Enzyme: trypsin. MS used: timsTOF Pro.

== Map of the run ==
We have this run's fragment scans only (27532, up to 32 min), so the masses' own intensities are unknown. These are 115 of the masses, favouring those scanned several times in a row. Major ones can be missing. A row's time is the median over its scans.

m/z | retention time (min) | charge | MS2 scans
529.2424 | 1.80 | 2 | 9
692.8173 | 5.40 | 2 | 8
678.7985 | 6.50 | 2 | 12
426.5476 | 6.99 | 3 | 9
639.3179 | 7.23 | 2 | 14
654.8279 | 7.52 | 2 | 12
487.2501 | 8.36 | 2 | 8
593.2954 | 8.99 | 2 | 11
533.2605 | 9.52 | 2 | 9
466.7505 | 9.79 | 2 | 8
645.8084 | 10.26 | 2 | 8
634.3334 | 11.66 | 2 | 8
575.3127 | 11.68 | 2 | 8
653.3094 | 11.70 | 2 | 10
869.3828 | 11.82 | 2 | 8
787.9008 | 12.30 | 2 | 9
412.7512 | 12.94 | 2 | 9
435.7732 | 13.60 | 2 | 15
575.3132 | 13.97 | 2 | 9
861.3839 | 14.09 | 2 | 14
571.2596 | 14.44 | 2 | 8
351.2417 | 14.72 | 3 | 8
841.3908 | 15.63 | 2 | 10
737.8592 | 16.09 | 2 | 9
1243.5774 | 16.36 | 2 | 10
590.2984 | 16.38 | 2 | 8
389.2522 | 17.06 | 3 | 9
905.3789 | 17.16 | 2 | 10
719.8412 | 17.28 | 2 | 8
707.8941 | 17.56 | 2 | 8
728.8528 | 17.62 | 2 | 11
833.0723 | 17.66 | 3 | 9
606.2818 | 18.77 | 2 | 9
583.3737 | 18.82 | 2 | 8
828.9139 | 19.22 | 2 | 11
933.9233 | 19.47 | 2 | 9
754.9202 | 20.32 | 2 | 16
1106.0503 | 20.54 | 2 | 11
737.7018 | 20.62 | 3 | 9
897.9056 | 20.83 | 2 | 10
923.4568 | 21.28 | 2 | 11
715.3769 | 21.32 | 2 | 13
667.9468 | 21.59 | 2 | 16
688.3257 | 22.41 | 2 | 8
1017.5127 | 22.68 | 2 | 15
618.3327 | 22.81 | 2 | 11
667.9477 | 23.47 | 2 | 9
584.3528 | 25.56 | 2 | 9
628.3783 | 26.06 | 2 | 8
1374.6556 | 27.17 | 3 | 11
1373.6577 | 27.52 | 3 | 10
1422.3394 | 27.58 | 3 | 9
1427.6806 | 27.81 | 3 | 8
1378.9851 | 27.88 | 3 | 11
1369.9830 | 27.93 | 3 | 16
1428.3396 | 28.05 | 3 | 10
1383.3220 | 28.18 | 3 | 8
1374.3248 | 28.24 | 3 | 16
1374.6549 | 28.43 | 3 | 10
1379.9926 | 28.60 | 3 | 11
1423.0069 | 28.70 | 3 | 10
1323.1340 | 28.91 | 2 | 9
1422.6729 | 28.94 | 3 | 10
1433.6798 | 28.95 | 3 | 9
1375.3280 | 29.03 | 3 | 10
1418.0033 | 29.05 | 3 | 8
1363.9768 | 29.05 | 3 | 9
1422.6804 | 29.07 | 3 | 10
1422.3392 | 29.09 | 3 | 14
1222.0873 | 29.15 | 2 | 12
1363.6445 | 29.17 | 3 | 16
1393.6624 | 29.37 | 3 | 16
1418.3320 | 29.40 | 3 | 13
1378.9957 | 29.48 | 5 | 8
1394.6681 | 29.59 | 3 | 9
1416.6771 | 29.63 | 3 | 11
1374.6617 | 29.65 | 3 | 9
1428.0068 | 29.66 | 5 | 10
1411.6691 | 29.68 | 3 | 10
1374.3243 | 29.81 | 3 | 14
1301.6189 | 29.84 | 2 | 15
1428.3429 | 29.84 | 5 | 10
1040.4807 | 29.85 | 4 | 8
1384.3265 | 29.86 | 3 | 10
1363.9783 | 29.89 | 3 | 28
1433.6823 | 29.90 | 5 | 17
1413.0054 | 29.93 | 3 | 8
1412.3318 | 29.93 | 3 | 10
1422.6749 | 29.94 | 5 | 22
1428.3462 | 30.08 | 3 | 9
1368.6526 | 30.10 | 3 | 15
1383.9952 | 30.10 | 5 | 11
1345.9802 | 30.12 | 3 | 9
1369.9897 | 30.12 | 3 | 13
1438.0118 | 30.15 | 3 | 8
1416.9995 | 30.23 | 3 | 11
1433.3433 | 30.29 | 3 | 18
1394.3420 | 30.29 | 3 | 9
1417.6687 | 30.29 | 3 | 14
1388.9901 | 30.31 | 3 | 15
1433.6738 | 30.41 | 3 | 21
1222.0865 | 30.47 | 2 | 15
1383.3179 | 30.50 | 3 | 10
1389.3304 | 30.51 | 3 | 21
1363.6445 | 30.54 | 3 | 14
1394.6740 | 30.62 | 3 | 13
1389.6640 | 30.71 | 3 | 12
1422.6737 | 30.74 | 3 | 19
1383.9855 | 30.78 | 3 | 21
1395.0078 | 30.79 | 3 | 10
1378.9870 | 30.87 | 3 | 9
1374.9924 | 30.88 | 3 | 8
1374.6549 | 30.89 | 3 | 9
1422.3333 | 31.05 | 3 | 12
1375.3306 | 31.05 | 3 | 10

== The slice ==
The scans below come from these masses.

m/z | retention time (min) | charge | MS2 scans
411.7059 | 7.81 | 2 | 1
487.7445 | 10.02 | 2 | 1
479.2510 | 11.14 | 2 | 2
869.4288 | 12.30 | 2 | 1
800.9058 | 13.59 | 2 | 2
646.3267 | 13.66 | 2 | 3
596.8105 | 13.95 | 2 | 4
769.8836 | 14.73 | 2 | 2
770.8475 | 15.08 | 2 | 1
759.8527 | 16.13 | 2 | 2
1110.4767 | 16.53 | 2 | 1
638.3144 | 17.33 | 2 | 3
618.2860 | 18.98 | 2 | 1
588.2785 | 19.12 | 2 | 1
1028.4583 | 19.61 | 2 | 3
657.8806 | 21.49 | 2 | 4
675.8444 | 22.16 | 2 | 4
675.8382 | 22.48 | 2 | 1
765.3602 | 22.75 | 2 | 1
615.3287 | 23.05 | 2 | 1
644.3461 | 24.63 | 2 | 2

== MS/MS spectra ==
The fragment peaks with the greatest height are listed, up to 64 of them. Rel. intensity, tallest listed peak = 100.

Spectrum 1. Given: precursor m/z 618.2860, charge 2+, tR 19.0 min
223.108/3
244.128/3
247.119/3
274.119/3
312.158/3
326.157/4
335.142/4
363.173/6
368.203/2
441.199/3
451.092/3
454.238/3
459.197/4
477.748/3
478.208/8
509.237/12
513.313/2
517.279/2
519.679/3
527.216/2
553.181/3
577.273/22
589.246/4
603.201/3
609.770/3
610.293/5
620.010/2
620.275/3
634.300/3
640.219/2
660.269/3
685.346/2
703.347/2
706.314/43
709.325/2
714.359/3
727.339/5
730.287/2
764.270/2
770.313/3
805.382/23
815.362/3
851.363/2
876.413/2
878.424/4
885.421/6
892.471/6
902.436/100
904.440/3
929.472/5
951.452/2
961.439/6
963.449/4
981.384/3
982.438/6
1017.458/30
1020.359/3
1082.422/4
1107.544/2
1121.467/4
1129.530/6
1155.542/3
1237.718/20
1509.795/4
Matched peaks: 478.208: y4, 577.273: y5, 706.314: y6, 805.382: y7, 902.436: y8, 1017.458: y9, 509.237: y9 2+, 609.770: precursor-NH3 2+, 441.199: DPVE internal
Proposed peptides: {"AFDPVEVDMGR": "very high"}

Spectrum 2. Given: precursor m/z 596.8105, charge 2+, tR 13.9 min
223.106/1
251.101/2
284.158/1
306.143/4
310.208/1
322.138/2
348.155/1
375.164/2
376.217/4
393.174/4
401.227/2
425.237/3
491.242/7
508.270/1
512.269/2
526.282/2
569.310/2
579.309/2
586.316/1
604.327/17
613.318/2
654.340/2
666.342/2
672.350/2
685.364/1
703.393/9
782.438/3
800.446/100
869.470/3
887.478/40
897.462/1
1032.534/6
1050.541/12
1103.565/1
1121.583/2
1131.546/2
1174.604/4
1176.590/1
Matched peaks: 376.217: y4, 491.242: y5, 604.327: y6, 703.393: y7, 800.446: y8, 887.478: y9, 1050.541: y10, 1121.583: y11, 306.143: b3, 393.174: b4, 586.316: y6-H2O, 782.438: y8-H2O, 869.470: y9-H2O, 1032.534: y10-H2O, 1103.565: y11-H2O, 375.164: b4-H2O, 223.106: YS-CO internal, 251.101: YS internal, 284.158: SPV internal, 310.208: PVL internal, 322.138: AYS internal, 348.155: YSP internal, 425.237: PVLD internal, 526.282: PVLDT internal
Proposed peptides: {"AAYSPVLDTAGK": "very high"}

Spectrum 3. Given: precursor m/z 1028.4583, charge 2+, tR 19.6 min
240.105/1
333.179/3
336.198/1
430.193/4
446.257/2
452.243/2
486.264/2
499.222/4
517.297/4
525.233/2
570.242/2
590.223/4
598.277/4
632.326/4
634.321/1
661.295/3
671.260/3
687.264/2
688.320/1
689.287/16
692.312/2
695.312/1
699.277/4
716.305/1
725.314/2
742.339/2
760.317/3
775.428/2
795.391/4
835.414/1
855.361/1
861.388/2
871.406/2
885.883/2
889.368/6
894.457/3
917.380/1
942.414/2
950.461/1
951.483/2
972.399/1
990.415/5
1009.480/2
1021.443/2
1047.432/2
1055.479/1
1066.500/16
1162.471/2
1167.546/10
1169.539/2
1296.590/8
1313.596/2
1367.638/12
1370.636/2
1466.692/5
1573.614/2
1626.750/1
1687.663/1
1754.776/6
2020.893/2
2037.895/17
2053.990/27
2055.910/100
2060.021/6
Matched peaks: 333.179: y3, 446.257: y4, 517.297: y5, 632.326: y6, 795.391: y7, 894.457: y8, 1009.480: y9, 1066.500: y10, 1167.546: y11, 1296.590: y12, 1367.638: y13, 1466.692: y14, 1626.750: y15, 1754.776: y16, 942.414: y17 2+, 430.193: b4, 590.223: b5, 689.287: b6, 760.317: b7, 889.368: b8, 990.415: b9, 1047.432: b10, 1162.471: b11, 525.233: y10-NH3 2+, 972.399: b9-H2O, 661.295: a6, 2055.910: precursor
Proposed peptides: {"ATEQC[+57.0215]VAETGDVYDALADK": "very high"}

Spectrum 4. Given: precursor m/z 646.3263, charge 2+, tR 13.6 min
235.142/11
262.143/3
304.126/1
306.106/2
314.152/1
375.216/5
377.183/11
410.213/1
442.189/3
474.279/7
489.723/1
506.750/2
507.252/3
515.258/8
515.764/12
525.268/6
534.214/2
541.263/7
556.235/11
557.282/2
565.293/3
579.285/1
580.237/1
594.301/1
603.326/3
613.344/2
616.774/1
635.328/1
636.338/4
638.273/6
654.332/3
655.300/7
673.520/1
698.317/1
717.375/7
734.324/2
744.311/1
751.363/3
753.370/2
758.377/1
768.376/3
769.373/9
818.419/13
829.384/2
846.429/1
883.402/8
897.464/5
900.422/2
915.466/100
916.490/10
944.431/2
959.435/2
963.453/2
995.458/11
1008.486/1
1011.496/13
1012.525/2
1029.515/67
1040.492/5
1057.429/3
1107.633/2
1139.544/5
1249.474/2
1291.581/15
Matched peaks: 262.143: y2, 375.216: y3, 603.326: y5, 717.375: y6, 818.419: y7, 915.466: y8, 1029.515: y9, 515.258: y9 2+, 377.183: b3, 897.464: y8-H2O, 1011.496: y9-H2O, 506.750: y9-NH3 2+, 557.282: b5-H2O, 900.422: b8-NH3, 1012.525: b9-H2O, 235.142: a2, 442.189: PTNE internal
Proposed peptides: {"YVNPTNEVIDK": "very high"}

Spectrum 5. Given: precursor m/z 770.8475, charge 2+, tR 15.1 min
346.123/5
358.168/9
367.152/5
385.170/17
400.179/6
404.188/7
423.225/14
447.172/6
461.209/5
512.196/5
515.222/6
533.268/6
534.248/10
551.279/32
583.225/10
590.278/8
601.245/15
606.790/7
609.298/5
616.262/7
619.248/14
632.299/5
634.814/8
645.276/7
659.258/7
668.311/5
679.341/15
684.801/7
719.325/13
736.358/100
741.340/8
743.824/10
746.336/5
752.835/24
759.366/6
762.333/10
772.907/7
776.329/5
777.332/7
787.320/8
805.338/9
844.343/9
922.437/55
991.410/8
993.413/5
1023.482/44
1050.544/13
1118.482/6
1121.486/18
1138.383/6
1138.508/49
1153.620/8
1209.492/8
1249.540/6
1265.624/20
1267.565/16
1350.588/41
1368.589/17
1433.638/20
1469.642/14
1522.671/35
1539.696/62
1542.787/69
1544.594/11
Matched peaks: 423.225: y3, 551.279: y4, 679.341: y5, 736.358: y6, 922.437: y7, 1023.482: y8, 1138.508: y9, 1267.565: y10, 1368.589: y11, 684.801: y11 2+, 1469.642: y12, 619.248: b6, 805.338: b7, 1118.482: b10, 533.268: y4-H2O, 534.248: y4-NH3, 719.325: y6-NH3, 1121.486: y9-NH3, 1249.540: y10-H2O, 1350.588: y11-H2O, 385.170: b4-H2O, 601.245: b6-H2O, 787.320: b7-H2O, 844.343: b8-H2O, 777.332: a7, 762.333: precursor-NH3 2+, 346.123: TED internal, 404.188: QQF internal, 447.172: TTED internal, 461.209: GQQF internal
Proposed peptides: {"ATTEDTWGQQFEK": "very high"}

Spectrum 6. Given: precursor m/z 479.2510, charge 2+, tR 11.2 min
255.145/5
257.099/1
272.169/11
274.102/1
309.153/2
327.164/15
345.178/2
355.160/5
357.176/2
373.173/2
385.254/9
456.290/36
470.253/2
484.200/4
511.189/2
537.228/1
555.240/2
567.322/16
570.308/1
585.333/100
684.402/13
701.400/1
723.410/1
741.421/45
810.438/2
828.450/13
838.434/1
Matched peaks: 272.169: y2, 385.254: y3, 456.290: y4, 585.333: y5, 684.402: y6, 741.421: y7, 828.450: y8, 274.102: b3, 373.173: b4, 255.145: y2-NH3, 567.322: y5-H2O, 723.410: y7-H2O, 810.438: y8-H2O, 355.160: b4-H2O, 484.200: b5-H2O, 555.240: b6-H2O, 345.178: a4, 357.176: GVEA internal
Proposed peptides: {"ESGVEAIPR": "very high"}

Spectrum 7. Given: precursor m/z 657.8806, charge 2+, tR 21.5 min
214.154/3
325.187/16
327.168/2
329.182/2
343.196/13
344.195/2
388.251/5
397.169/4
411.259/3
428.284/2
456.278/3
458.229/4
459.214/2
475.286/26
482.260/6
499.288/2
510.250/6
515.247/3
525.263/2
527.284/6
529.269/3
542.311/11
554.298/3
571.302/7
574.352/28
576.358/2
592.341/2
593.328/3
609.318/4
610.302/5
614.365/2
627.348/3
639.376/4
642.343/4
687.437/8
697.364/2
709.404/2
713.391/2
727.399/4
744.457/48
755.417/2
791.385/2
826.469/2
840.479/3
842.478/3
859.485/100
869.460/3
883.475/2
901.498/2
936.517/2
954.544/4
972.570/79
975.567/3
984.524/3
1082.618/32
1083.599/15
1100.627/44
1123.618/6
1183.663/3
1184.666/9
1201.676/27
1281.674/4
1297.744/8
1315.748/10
Matched peaks: 388.251: y4, 475.286: y5, 574.352: y6, 687.437: y7, 744.457: y8, 859.485: y9, 972.570: y10, 1100.627: y11, 1201.676: y12, 343.196: b3, 456.278: b4, 571.302: b5, 840.479: b8, 984.524: b10, 1082.618: y11-H2O, 1083.599: y11-NH3, 1183.663: y12-H2O, 592.341: y12-H2O 2+, 325.187: b3-H2O, 428.284: a4, 329.182: SGLA internal
Proposed peptides: {"ITQIDGLVSGLAK": "very high"}

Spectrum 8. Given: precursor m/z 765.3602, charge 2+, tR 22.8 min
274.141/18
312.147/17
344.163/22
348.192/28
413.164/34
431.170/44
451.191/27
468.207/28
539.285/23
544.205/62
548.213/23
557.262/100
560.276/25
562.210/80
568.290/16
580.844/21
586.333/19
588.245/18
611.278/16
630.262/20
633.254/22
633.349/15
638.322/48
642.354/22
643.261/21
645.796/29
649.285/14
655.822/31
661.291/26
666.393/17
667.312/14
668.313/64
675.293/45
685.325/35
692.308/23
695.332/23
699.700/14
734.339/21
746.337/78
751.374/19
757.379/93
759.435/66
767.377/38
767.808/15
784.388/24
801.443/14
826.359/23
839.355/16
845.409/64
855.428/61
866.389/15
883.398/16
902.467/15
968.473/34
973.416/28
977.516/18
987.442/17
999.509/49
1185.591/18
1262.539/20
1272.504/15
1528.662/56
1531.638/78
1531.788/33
Matched peaks: 557.262: y6, 685.325: y7, 784.388: y8, 855.428: y9, 431.170: b4, 562.210: b5, 675.293: b6, 746.337: b7, 845.409: b8, 668.313: y7-NH3, 767.377: y8-NH3, 413.164: b4-H2O, 544.205: b5-H2O
Proposed peptides: {"DDLSMIAVQGPNAQA": "high"}

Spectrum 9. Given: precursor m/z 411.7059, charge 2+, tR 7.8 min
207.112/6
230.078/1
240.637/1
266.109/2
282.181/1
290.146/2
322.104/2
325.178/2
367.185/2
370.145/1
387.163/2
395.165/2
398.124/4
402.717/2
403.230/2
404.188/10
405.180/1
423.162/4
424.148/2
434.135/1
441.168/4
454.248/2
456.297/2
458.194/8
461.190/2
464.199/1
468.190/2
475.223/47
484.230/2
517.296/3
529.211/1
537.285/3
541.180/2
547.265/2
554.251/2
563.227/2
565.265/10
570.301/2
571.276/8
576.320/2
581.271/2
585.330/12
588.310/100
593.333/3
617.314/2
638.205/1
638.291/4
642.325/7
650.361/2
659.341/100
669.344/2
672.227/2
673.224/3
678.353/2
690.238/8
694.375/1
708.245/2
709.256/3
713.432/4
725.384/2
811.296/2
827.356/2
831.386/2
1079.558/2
Matched peaks: 290.146: y2, 404.188: y3, 475.223: y4, 588.310: y5, 659.341: y6, 387.163: y3-NH3, 458.194: y4-NH3, 570.301: y5-H2O, 571.276: y5-NH3, 642.325: y6-NH3, 207.112: a2, 230.078: ND internal
Proposed peptides: {"YAIANDR": "very high"}

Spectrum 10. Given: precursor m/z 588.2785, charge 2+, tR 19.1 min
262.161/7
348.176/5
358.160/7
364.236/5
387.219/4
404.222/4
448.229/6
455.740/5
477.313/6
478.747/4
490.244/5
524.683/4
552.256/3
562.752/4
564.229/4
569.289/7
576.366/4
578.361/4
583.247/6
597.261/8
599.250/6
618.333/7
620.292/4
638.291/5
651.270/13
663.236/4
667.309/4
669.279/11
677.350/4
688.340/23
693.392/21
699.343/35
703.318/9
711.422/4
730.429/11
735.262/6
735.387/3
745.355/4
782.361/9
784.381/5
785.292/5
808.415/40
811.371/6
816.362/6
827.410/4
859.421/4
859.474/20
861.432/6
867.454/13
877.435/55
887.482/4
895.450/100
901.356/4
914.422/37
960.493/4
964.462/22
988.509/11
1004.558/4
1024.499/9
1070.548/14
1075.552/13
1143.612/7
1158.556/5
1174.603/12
Matched peaks: 364.236: b3, 477.313: b4, 578.361: b5, 693.392: b6, 808.415: b7, 895.450: b8, 448.229: b8 2+, 877.435: b8-H2O, 1024.499: b9-H2O, 867.454: a8
Proposed peptides: {"IIHLTDDSFD": "very high"}

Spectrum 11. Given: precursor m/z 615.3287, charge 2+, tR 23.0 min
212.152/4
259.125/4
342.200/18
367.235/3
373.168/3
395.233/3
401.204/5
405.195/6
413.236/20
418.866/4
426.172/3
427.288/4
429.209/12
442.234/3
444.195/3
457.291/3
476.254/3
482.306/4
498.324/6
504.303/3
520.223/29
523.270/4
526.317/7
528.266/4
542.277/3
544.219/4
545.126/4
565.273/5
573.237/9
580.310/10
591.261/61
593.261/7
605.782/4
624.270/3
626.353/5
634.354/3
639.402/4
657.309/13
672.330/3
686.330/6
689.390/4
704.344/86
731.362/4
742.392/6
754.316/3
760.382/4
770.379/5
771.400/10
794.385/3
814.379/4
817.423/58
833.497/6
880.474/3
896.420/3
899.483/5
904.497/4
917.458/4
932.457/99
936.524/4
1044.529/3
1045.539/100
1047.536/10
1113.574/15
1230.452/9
Matched peaks: 405.195: y3, 520.223: y4, 591.261: y5, 704.344: y6, 817.423: y7, 932.457: y8, 1045.539: y9, 523.270: y9 2+, 413.236: b4, 526.317: b5, 639.402: b6, 259.125: y2-NH3, 573.237: y5-H2O, 686.330: y6-H2O, 395.233: b4-H2O, 498.324: a5, 342.200: LLD internal, 373.168: DEK internal
Proposed peptides: {"ALLDILADEKE": "very high"}

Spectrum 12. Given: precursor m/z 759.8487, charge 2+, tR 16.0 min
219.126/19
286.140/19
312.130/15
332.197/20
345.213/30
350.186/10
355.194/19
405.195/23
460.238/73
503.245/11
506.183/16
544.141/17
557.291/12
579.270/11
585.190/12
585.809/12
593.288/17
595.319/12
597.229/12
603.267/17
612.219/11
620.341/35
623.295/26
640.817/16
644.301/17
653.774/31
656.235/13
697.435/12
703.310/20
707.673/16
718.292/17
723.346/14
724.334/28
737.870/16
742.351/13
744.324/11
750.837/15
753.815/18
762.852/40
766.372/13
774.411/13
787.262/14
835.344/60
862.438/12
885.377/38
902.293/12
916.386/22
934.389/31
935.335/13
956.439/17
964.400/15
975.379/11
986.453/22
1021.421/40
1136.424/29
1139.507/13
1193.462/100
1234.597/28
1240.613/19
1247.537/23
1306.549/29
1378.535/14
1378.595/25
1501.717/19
Matched peaks: none made
Proposed peptides: not identified

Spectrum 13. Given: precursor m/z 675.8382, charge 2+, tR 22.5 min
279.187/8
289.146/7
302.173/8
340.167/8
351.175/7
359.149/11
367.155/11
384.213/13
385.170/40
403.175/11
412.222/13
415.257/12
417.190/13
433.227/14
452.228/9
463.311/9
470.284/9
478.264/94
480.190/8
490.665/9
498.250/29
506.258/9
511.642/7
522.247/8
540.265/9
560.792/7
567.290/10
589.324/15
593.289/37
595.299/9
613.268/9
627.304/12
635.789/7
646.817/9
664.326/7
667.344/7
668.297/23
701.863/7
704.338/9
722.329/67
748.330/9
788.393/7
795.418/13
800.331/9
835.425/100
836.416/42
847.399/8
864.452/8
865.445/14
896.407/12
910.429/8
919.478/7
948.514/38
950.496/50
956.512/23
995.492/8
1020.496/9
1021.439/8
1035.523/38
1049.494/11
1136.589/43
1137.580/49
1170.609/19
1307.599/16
Matched peaks: 478.264: y4, 593.289: y5, 722.329: y6, 835.425: y7, 948.514: y8, 1035.523: y9, 1136.589: y10, 403.175: b4, 704.338: y6-H2O, 385.170: b4-H2O, 498.250: b5-H2O
Proposed peptides: {"DVTSLLEDPKAY": "very high"}

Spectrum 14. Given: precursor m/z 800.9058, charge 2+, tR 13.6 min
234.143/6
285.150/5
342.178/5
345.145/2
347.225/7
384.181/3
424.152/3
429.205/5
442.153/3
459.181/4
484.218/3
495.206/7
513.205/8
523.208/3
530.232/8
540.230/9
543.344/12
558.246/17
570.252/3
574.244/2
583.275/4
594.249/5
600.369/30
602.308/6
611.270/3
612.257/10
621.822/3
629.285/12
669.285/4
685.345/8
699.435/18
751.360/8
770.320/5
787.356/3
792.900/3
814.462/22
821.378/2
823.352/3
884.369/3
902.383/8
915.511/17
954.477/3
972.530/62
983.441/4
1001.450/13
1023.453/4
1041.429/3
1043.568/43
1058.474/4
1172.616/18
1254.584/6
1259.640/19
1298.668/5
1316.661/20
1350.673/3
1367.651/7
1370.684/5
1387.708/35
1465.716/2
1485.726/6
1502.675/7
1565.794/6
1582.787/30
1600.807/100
Matched peaks: 234.143: y2, 347.225: y3, 543.344: y5, 600.369: y6, 699.435: y7, 814.462: y8, 915.511: y9, 972.530: y10, 1043.568: y11, 1172.616: y12, 1259.640: y13, 1316.661: y14, 1387.708: y15, 751.360: y16 2+, 285.150: b3, 342.178: b4, 429.205: b5, 558.246: b6, 629.285: b7, 787.356: b9, 902.383: b10, 1001.450: b11, 1058.474: b12, 1254.584: b14, 1367.651: b15, 621.822: y13-NH3 2+, 1298.668: y14-H2O, 1370.684: y15-NH3, 685.345: y15-H2O 2+, 540.230: b6-H2O, 611.270: b7-H2O, 612.257: b7-NH3, 669.285: b8-NH3, 770.320: b9-NH3, 884.369: b10-H2O, 983.441: b11-H2O, 1041.429: b12-NH3, 1600.807: precursor
Proposed peptides: {"VNAGSEAGTDVGPVISK": "very high"}

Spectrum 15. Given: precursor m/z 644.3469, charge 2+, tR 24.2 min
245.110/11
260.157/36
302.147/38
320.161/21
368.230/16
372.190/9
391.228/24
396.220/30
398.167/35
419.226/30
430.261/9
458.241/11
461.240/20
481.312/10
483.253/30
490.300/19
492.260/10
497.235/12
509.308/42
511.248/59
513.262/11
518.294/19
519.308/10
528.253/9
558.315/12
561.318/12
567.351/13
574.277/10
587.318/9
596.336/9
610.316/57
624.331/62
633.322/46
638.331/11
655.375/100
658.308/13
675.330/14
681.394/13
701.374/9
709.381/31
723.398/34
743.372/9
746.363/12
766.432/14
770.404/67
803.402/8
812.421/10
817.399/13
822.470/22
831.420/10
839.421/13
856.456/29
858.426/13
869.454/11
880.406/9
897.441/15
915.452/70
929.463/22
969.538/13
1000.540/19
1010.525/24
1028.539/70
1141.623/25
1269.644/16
Matched peaks: 260.157: y2, 430.261: y4, 558.315: y5, 655.375: y6, 770.404: y7, 869.454: y8, 320.161: b3, 419.226: b4, 518.294: b5, 633.322: b6, 858.426: b8, 915.452: b9, 1028.539: b10, 1141.623: b11, 302.147: b3-H2O, 897.441: b9-H2O, 1010.525: b10-H2O, 490.300: a5, 1000.540: a10, 396.220: PQGI internal, 398.167: DPQG internal, 461.240: FVVD internal, 509.308: PQGII internal
Proposed peptides: {"ATFVVDPQGIIQ": "very high"}

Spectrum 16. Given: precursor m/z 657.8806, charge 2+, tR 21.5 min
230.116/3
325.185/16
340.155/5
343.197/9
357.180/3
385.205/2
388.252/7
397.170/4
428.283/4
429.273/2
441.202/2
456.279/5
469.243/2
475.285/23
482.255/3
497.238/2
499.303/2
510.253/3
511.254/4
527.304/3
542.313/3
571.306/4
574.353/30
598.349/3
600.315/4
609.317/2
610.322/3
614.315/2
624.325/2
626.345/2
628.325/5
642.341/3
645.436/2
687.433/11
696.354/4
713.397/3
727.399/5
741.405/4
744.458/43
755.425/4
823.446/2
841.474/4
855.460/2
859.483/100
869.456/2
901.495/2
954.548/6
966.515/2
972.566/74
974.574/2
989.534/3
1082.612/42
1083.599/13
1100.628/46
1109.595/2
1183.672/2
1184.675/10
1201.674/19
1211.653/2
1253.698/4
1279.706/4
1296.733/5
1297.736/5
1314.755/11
The same precursor as scan 7 and at about the same time. The peaks in common include that scan's y5, y6, y7, y8, y9, y10, y11 and y12.
Matched peaks: 388.252: y4, 475.285: y5, 574.353: y6, 687.433: y7, 744.458: y8, 859.483: y9, 972.566: y10, 1100.628: y11, 1201.674: y12, 343.197: b3, 456.279: b4, 571.306: b5, 628.325: b6, 741.405: b7, 841.474: y9-H2O, 954.548: y10-H2O, 1082.612: y11-H2O, 1083.599: y11-NH3, 1183.672: y12-H2O, 325.185: b3-H2O, 610.322: b6-H2O, 823.446: b8-NH3, 966.515: b10-H2O, 428.283: a4, 1314.755: precursor, 385.205: DGLV internal
Proposed peptides: {"ITQIDGLVSGLAK": "very high"}

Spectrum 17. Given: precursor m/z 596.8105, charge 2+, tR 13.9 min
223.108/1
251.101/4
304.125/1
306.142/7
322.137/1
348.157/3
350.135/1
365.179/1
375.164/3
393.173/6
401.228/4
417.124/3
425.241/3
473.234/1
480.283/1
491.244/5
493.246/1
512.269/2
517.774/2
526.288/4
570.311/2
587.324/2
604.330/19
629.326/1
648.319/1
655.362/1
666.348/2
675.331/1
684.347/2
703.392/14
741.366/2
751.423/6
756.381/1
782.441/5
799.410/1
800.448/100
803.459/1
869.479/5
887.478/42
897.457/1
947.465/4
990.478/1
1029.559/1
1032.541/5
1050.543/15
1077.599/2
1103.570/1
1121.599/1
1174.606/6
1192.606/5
The same precursor as scan 2 and at about the same time. Shared peaks include that scan's b4, y5, y6, y7, y8, y9, y10 and y11.
Matched peaks: 491.244: y5, 604.330: y6, 703.392: y7, 800.448: y8, 887.478: y9, 1050.543: y10, 1121.599: y11, 306.142: b3, 393.173: b4, 473.234: y5-H2O, 782.441: y8-H2O, 869.479: y9-H2O, 1032.541: y10-H2O, 1103.570: y11-H2O, 375.164: b4-H2O, 799.410: b8-H2O, 365.179: a4, 223.108: YS-CO internal, 251.101: YS internal, 322.137: AYS internal, 348.157: YSP internal, 425.241: PVLD internal, 526.288: PVLDT internal
Proposed peptides: {"AAYSPVLDTAGK": "very high"}

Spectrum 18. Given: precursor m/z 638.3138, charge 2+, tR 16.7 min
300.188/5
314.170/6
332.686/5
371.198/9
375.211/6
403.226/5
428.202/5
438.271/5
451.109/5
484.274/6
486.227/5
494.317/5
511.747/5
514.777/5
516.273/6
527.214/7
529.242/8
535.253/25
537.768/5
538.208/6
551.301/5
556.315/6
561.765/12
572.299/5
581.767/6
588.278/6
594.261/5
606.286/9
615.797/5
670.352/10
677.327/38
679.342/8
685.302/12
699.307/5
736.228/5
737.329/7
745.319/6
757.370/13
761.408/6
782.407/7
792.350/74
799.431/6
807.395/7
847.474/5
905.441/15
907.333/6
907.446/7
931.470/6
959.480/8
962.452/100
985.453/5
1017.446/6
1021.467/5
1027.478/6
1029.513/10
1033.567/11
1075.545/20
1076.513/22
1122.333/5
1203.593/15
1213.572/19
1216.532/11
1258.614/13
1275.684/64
Matched peaks: 535.253: y5, 606.286: y6, 677.327: y7, 792.350: y8, 905.441: y9, 962.452: y10, 1075.545: y11, 314.170: b3, 371.198: b4, 484.274: b5, 670.352: b7, 588.278: y6-H2O
Proposed peptides: {"AELGLDAAGMEAK": "very high"}

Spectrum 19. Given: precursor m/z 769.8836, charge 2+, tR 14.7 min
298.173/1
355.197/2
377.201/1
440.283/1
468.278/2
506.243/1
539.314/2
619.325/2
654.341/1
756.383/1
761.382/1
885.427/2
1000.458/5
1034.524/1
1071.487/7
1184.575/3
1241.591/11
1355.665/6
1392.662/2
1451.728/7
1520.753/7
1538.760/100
Matched peaks: 377.201: y3, 506.243: y4, 619.325: y5, 756.383: y6, 885.427: y7, 1000.458: y8, 1071.487: y9, 1184.575: y10, 1241.591: y11, 1451.728: y13, 298.173: b3, 355.197: b4, 468.278: b5, 539.314: b6, 654.341: b7, 1392.662: b13, 440.283: a5, 1538.760: precursor
Proposed peptides: {"SPLGLADEHIETEK": "very high"}

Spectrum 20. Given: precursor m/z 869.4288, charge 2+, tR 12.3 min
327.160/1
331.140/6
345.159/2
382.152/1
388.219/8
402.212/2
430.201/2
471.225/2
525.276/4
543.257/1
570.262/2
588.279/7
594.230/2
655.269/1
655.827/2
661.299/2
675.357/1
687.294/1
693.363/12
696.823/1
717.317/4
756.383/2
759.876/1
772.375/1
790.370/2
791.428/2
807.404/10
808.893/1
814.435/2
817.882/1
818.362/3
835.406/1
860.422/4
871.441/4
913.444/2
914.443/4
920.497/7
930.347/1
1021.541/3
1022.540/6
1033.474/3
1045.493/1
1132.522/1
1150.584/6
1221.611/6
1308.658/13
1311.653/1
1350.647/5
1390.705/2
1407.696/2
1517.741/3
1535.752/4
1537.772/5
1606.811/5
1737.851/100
Matched peaks: 388.219: y4, 525.276: y5, 693.363: y7, 807.404: y8, 920.497: y9, 1021.541: y10, 1150.584: y11, 1221.611: y12, 1308.658: y13, 1407.696: y14, 1535.752: y15, 1606.811: y16, 331.140: b3, 588.279: b6, 717.317: b7, 818.362: b8, 1045.493: b10, 1350.647: b13, 675.357: y7-H2O, 790.370: y8-NH3, 1390.705: y14-NH3, 1517.741: y15-H2O, 759.876: y15-NH3 2+, 570.262: b6-H2O, 913.444: b9-H2O, 914.443: b9-NH3, 860.422: precursor-H2O 2+, 1737.851: precursor
Proposed peptides: {"MAQVSAETINPAHPGSK": "very high"}

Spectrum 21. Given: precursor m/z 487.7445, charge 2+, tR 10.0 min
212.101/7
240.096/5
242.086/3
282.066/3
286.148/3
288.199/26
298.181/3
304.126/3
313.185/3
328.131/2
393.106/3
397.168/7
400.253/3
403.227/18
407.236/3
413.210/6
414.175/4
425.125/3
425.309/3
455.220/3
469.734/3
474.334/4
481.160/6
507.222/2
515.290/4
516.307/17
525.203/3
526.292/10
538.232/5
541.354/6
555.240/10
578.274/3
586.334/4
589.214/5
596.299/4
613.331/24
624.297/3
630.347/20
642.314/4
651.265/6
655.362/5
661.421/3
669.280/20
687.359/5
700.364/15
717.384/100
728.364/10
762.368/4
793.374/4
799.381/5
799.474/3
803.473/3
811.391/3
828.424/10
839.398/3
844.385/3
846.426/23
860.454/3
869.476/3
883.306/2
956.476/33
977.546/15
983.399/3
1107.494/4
Matched peaks: 288.199: y2, 403.227: y3, 516.307: y4, 630.347: y5, 717.384: y6, 846.426: y7, 613.331: y5-NH3, 700.364: y6-NH3, 828.424: y7-H2O, 240.096: b2-H2O, 555.240: b5-NH3, 669.280: b6-H2O
Proposed peptides: {"QESNLDLR": "very high"}

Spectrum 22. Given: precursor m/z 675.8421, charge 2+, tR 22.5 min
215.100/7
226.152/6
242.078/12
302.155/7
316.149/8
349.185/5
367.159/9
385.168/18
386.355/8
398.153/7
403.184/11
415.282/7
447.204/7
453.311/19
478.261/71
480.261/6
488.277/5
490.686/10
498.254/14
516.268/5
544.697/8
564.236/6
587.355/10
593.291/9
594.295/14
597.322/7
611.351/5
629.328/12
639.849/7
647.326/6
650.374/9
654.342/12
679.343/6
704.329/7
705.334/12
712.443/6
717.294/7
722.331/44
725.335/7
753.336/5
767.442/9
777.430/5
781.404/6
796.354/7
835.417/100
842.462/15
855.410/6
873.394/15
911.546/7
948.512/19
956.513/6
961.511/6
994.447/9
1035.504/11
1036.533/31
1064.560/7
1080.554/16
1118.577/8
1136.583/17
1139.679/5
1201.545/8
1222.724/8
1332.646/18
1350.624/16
Same precursor as scan 13 and at about the same time. The peaks in common include scan 13's b4, y4, y5, y6, y7, y8 and y10.
Matched peaks: 478.261: y4, 593.291: y5, 722.331: y6, 835.417: y7, 948.512: y8, 1136.583: y10, 215.100: b2, 316.149: b3, 403.184: b4, 516.268: b5, 704.329: y6-H2O, 1118.577: y10-H2O, 385.168: b4-H2O, 498.254: b5-H2O, 611.351: b6-H2O, 855.410: b8-H2O, 1080.554: b10-H2O, 226.152: PK internal
Proposed peptides: {"DVTSLLEDPKAY": "very high"}

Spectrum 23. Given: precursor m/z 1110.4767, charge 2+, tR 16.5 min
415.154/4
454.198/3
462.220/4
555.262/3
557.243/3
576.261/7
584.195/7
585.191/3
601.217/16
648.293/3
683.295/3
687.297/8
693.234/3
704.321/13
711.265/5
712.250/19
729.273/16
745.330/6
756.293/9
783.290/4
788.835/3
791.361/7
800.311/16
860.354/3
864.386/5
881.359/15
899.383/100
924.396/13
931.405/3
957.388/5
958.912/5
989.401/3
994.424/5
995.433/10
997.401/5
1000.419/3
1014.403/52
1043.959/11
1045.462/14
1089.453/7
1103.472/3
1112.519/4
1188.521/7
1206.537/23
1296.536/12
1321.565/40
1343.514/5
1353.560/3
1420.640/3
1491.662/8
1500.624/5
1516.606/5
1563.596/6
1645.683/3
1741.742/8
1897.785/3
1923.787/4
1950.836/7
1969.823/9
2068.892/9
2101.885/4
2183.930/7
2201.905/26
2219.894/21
Matched peaks: 462.220: y5, 576.261: y6, 704.321: y8, 924.396: y10, 995.433: y11, 1206.537: y13, 1321.565: y14, 1420.640: y15, 1491.662: y16, 415.154: b5, 601.217: b7, 729.273: b9, 800.311: b10, 899.383: b11, 1014.403: b12, 1296.536: b15, 1353.560: b16, 1516.606: b17, 687.297: y8-NH3, 1188.521: y13-H2O, 584.195: b7-NH3, 711.265: b9-H2O, 712.250: b9-NH3, 783.290: b10-NH3, 881.359: b11-H2O, 997.401: b12-NH3, 1969.823: b23-H2O, 2068.892: b24-H2O
Proposed peptides: {"GGDNAGEGAAVDPNAGYGANTGAVD": "very high"}

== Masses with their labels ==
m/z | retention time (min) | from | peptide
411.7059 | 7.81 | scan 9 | YAIANDR
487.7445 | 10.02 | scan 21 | QESNLDLR
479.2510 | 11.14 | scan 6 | ESGVEAIPR
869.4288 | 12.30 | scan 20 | MAQVSAETINPAHPGSK
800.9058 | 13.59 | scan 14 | VNAGSEAGTDVGPVISK
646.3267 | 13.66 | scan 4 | YVNPTNEVIDK
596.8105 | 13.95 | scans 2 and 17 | AAYSPVLDTAGK
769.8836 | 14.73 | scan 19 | SPLGLADEHIETEK
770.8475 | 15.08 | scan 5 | ATTEDTWGQQFEK
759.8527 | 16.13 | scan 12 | unknown
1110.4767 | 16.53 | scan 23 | GGDNAGEGAAVDPNAGYGANTGAVD
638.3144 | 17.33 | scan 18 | AELGLDAAGMEAK
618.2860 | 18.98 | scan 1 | AFDPVEVDMGR
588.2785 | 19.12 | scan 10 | IIHLTDDSFD
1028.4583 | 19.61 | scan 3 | ATEQC[+57.0215]VAETGDVYDALADK
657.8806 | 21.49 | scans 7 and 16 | ITQIDGLVSGLAK
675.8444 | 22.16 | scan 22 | DVTSLLEDPKAY
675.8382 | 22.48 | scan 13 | DVTSLLEDPKAY
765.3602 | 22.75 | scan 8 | DDLSMIAVQGPNAQA
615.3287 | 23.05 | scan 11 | ALLDILADEKE
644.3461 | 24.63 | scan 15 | ATFVVDPQGIIQ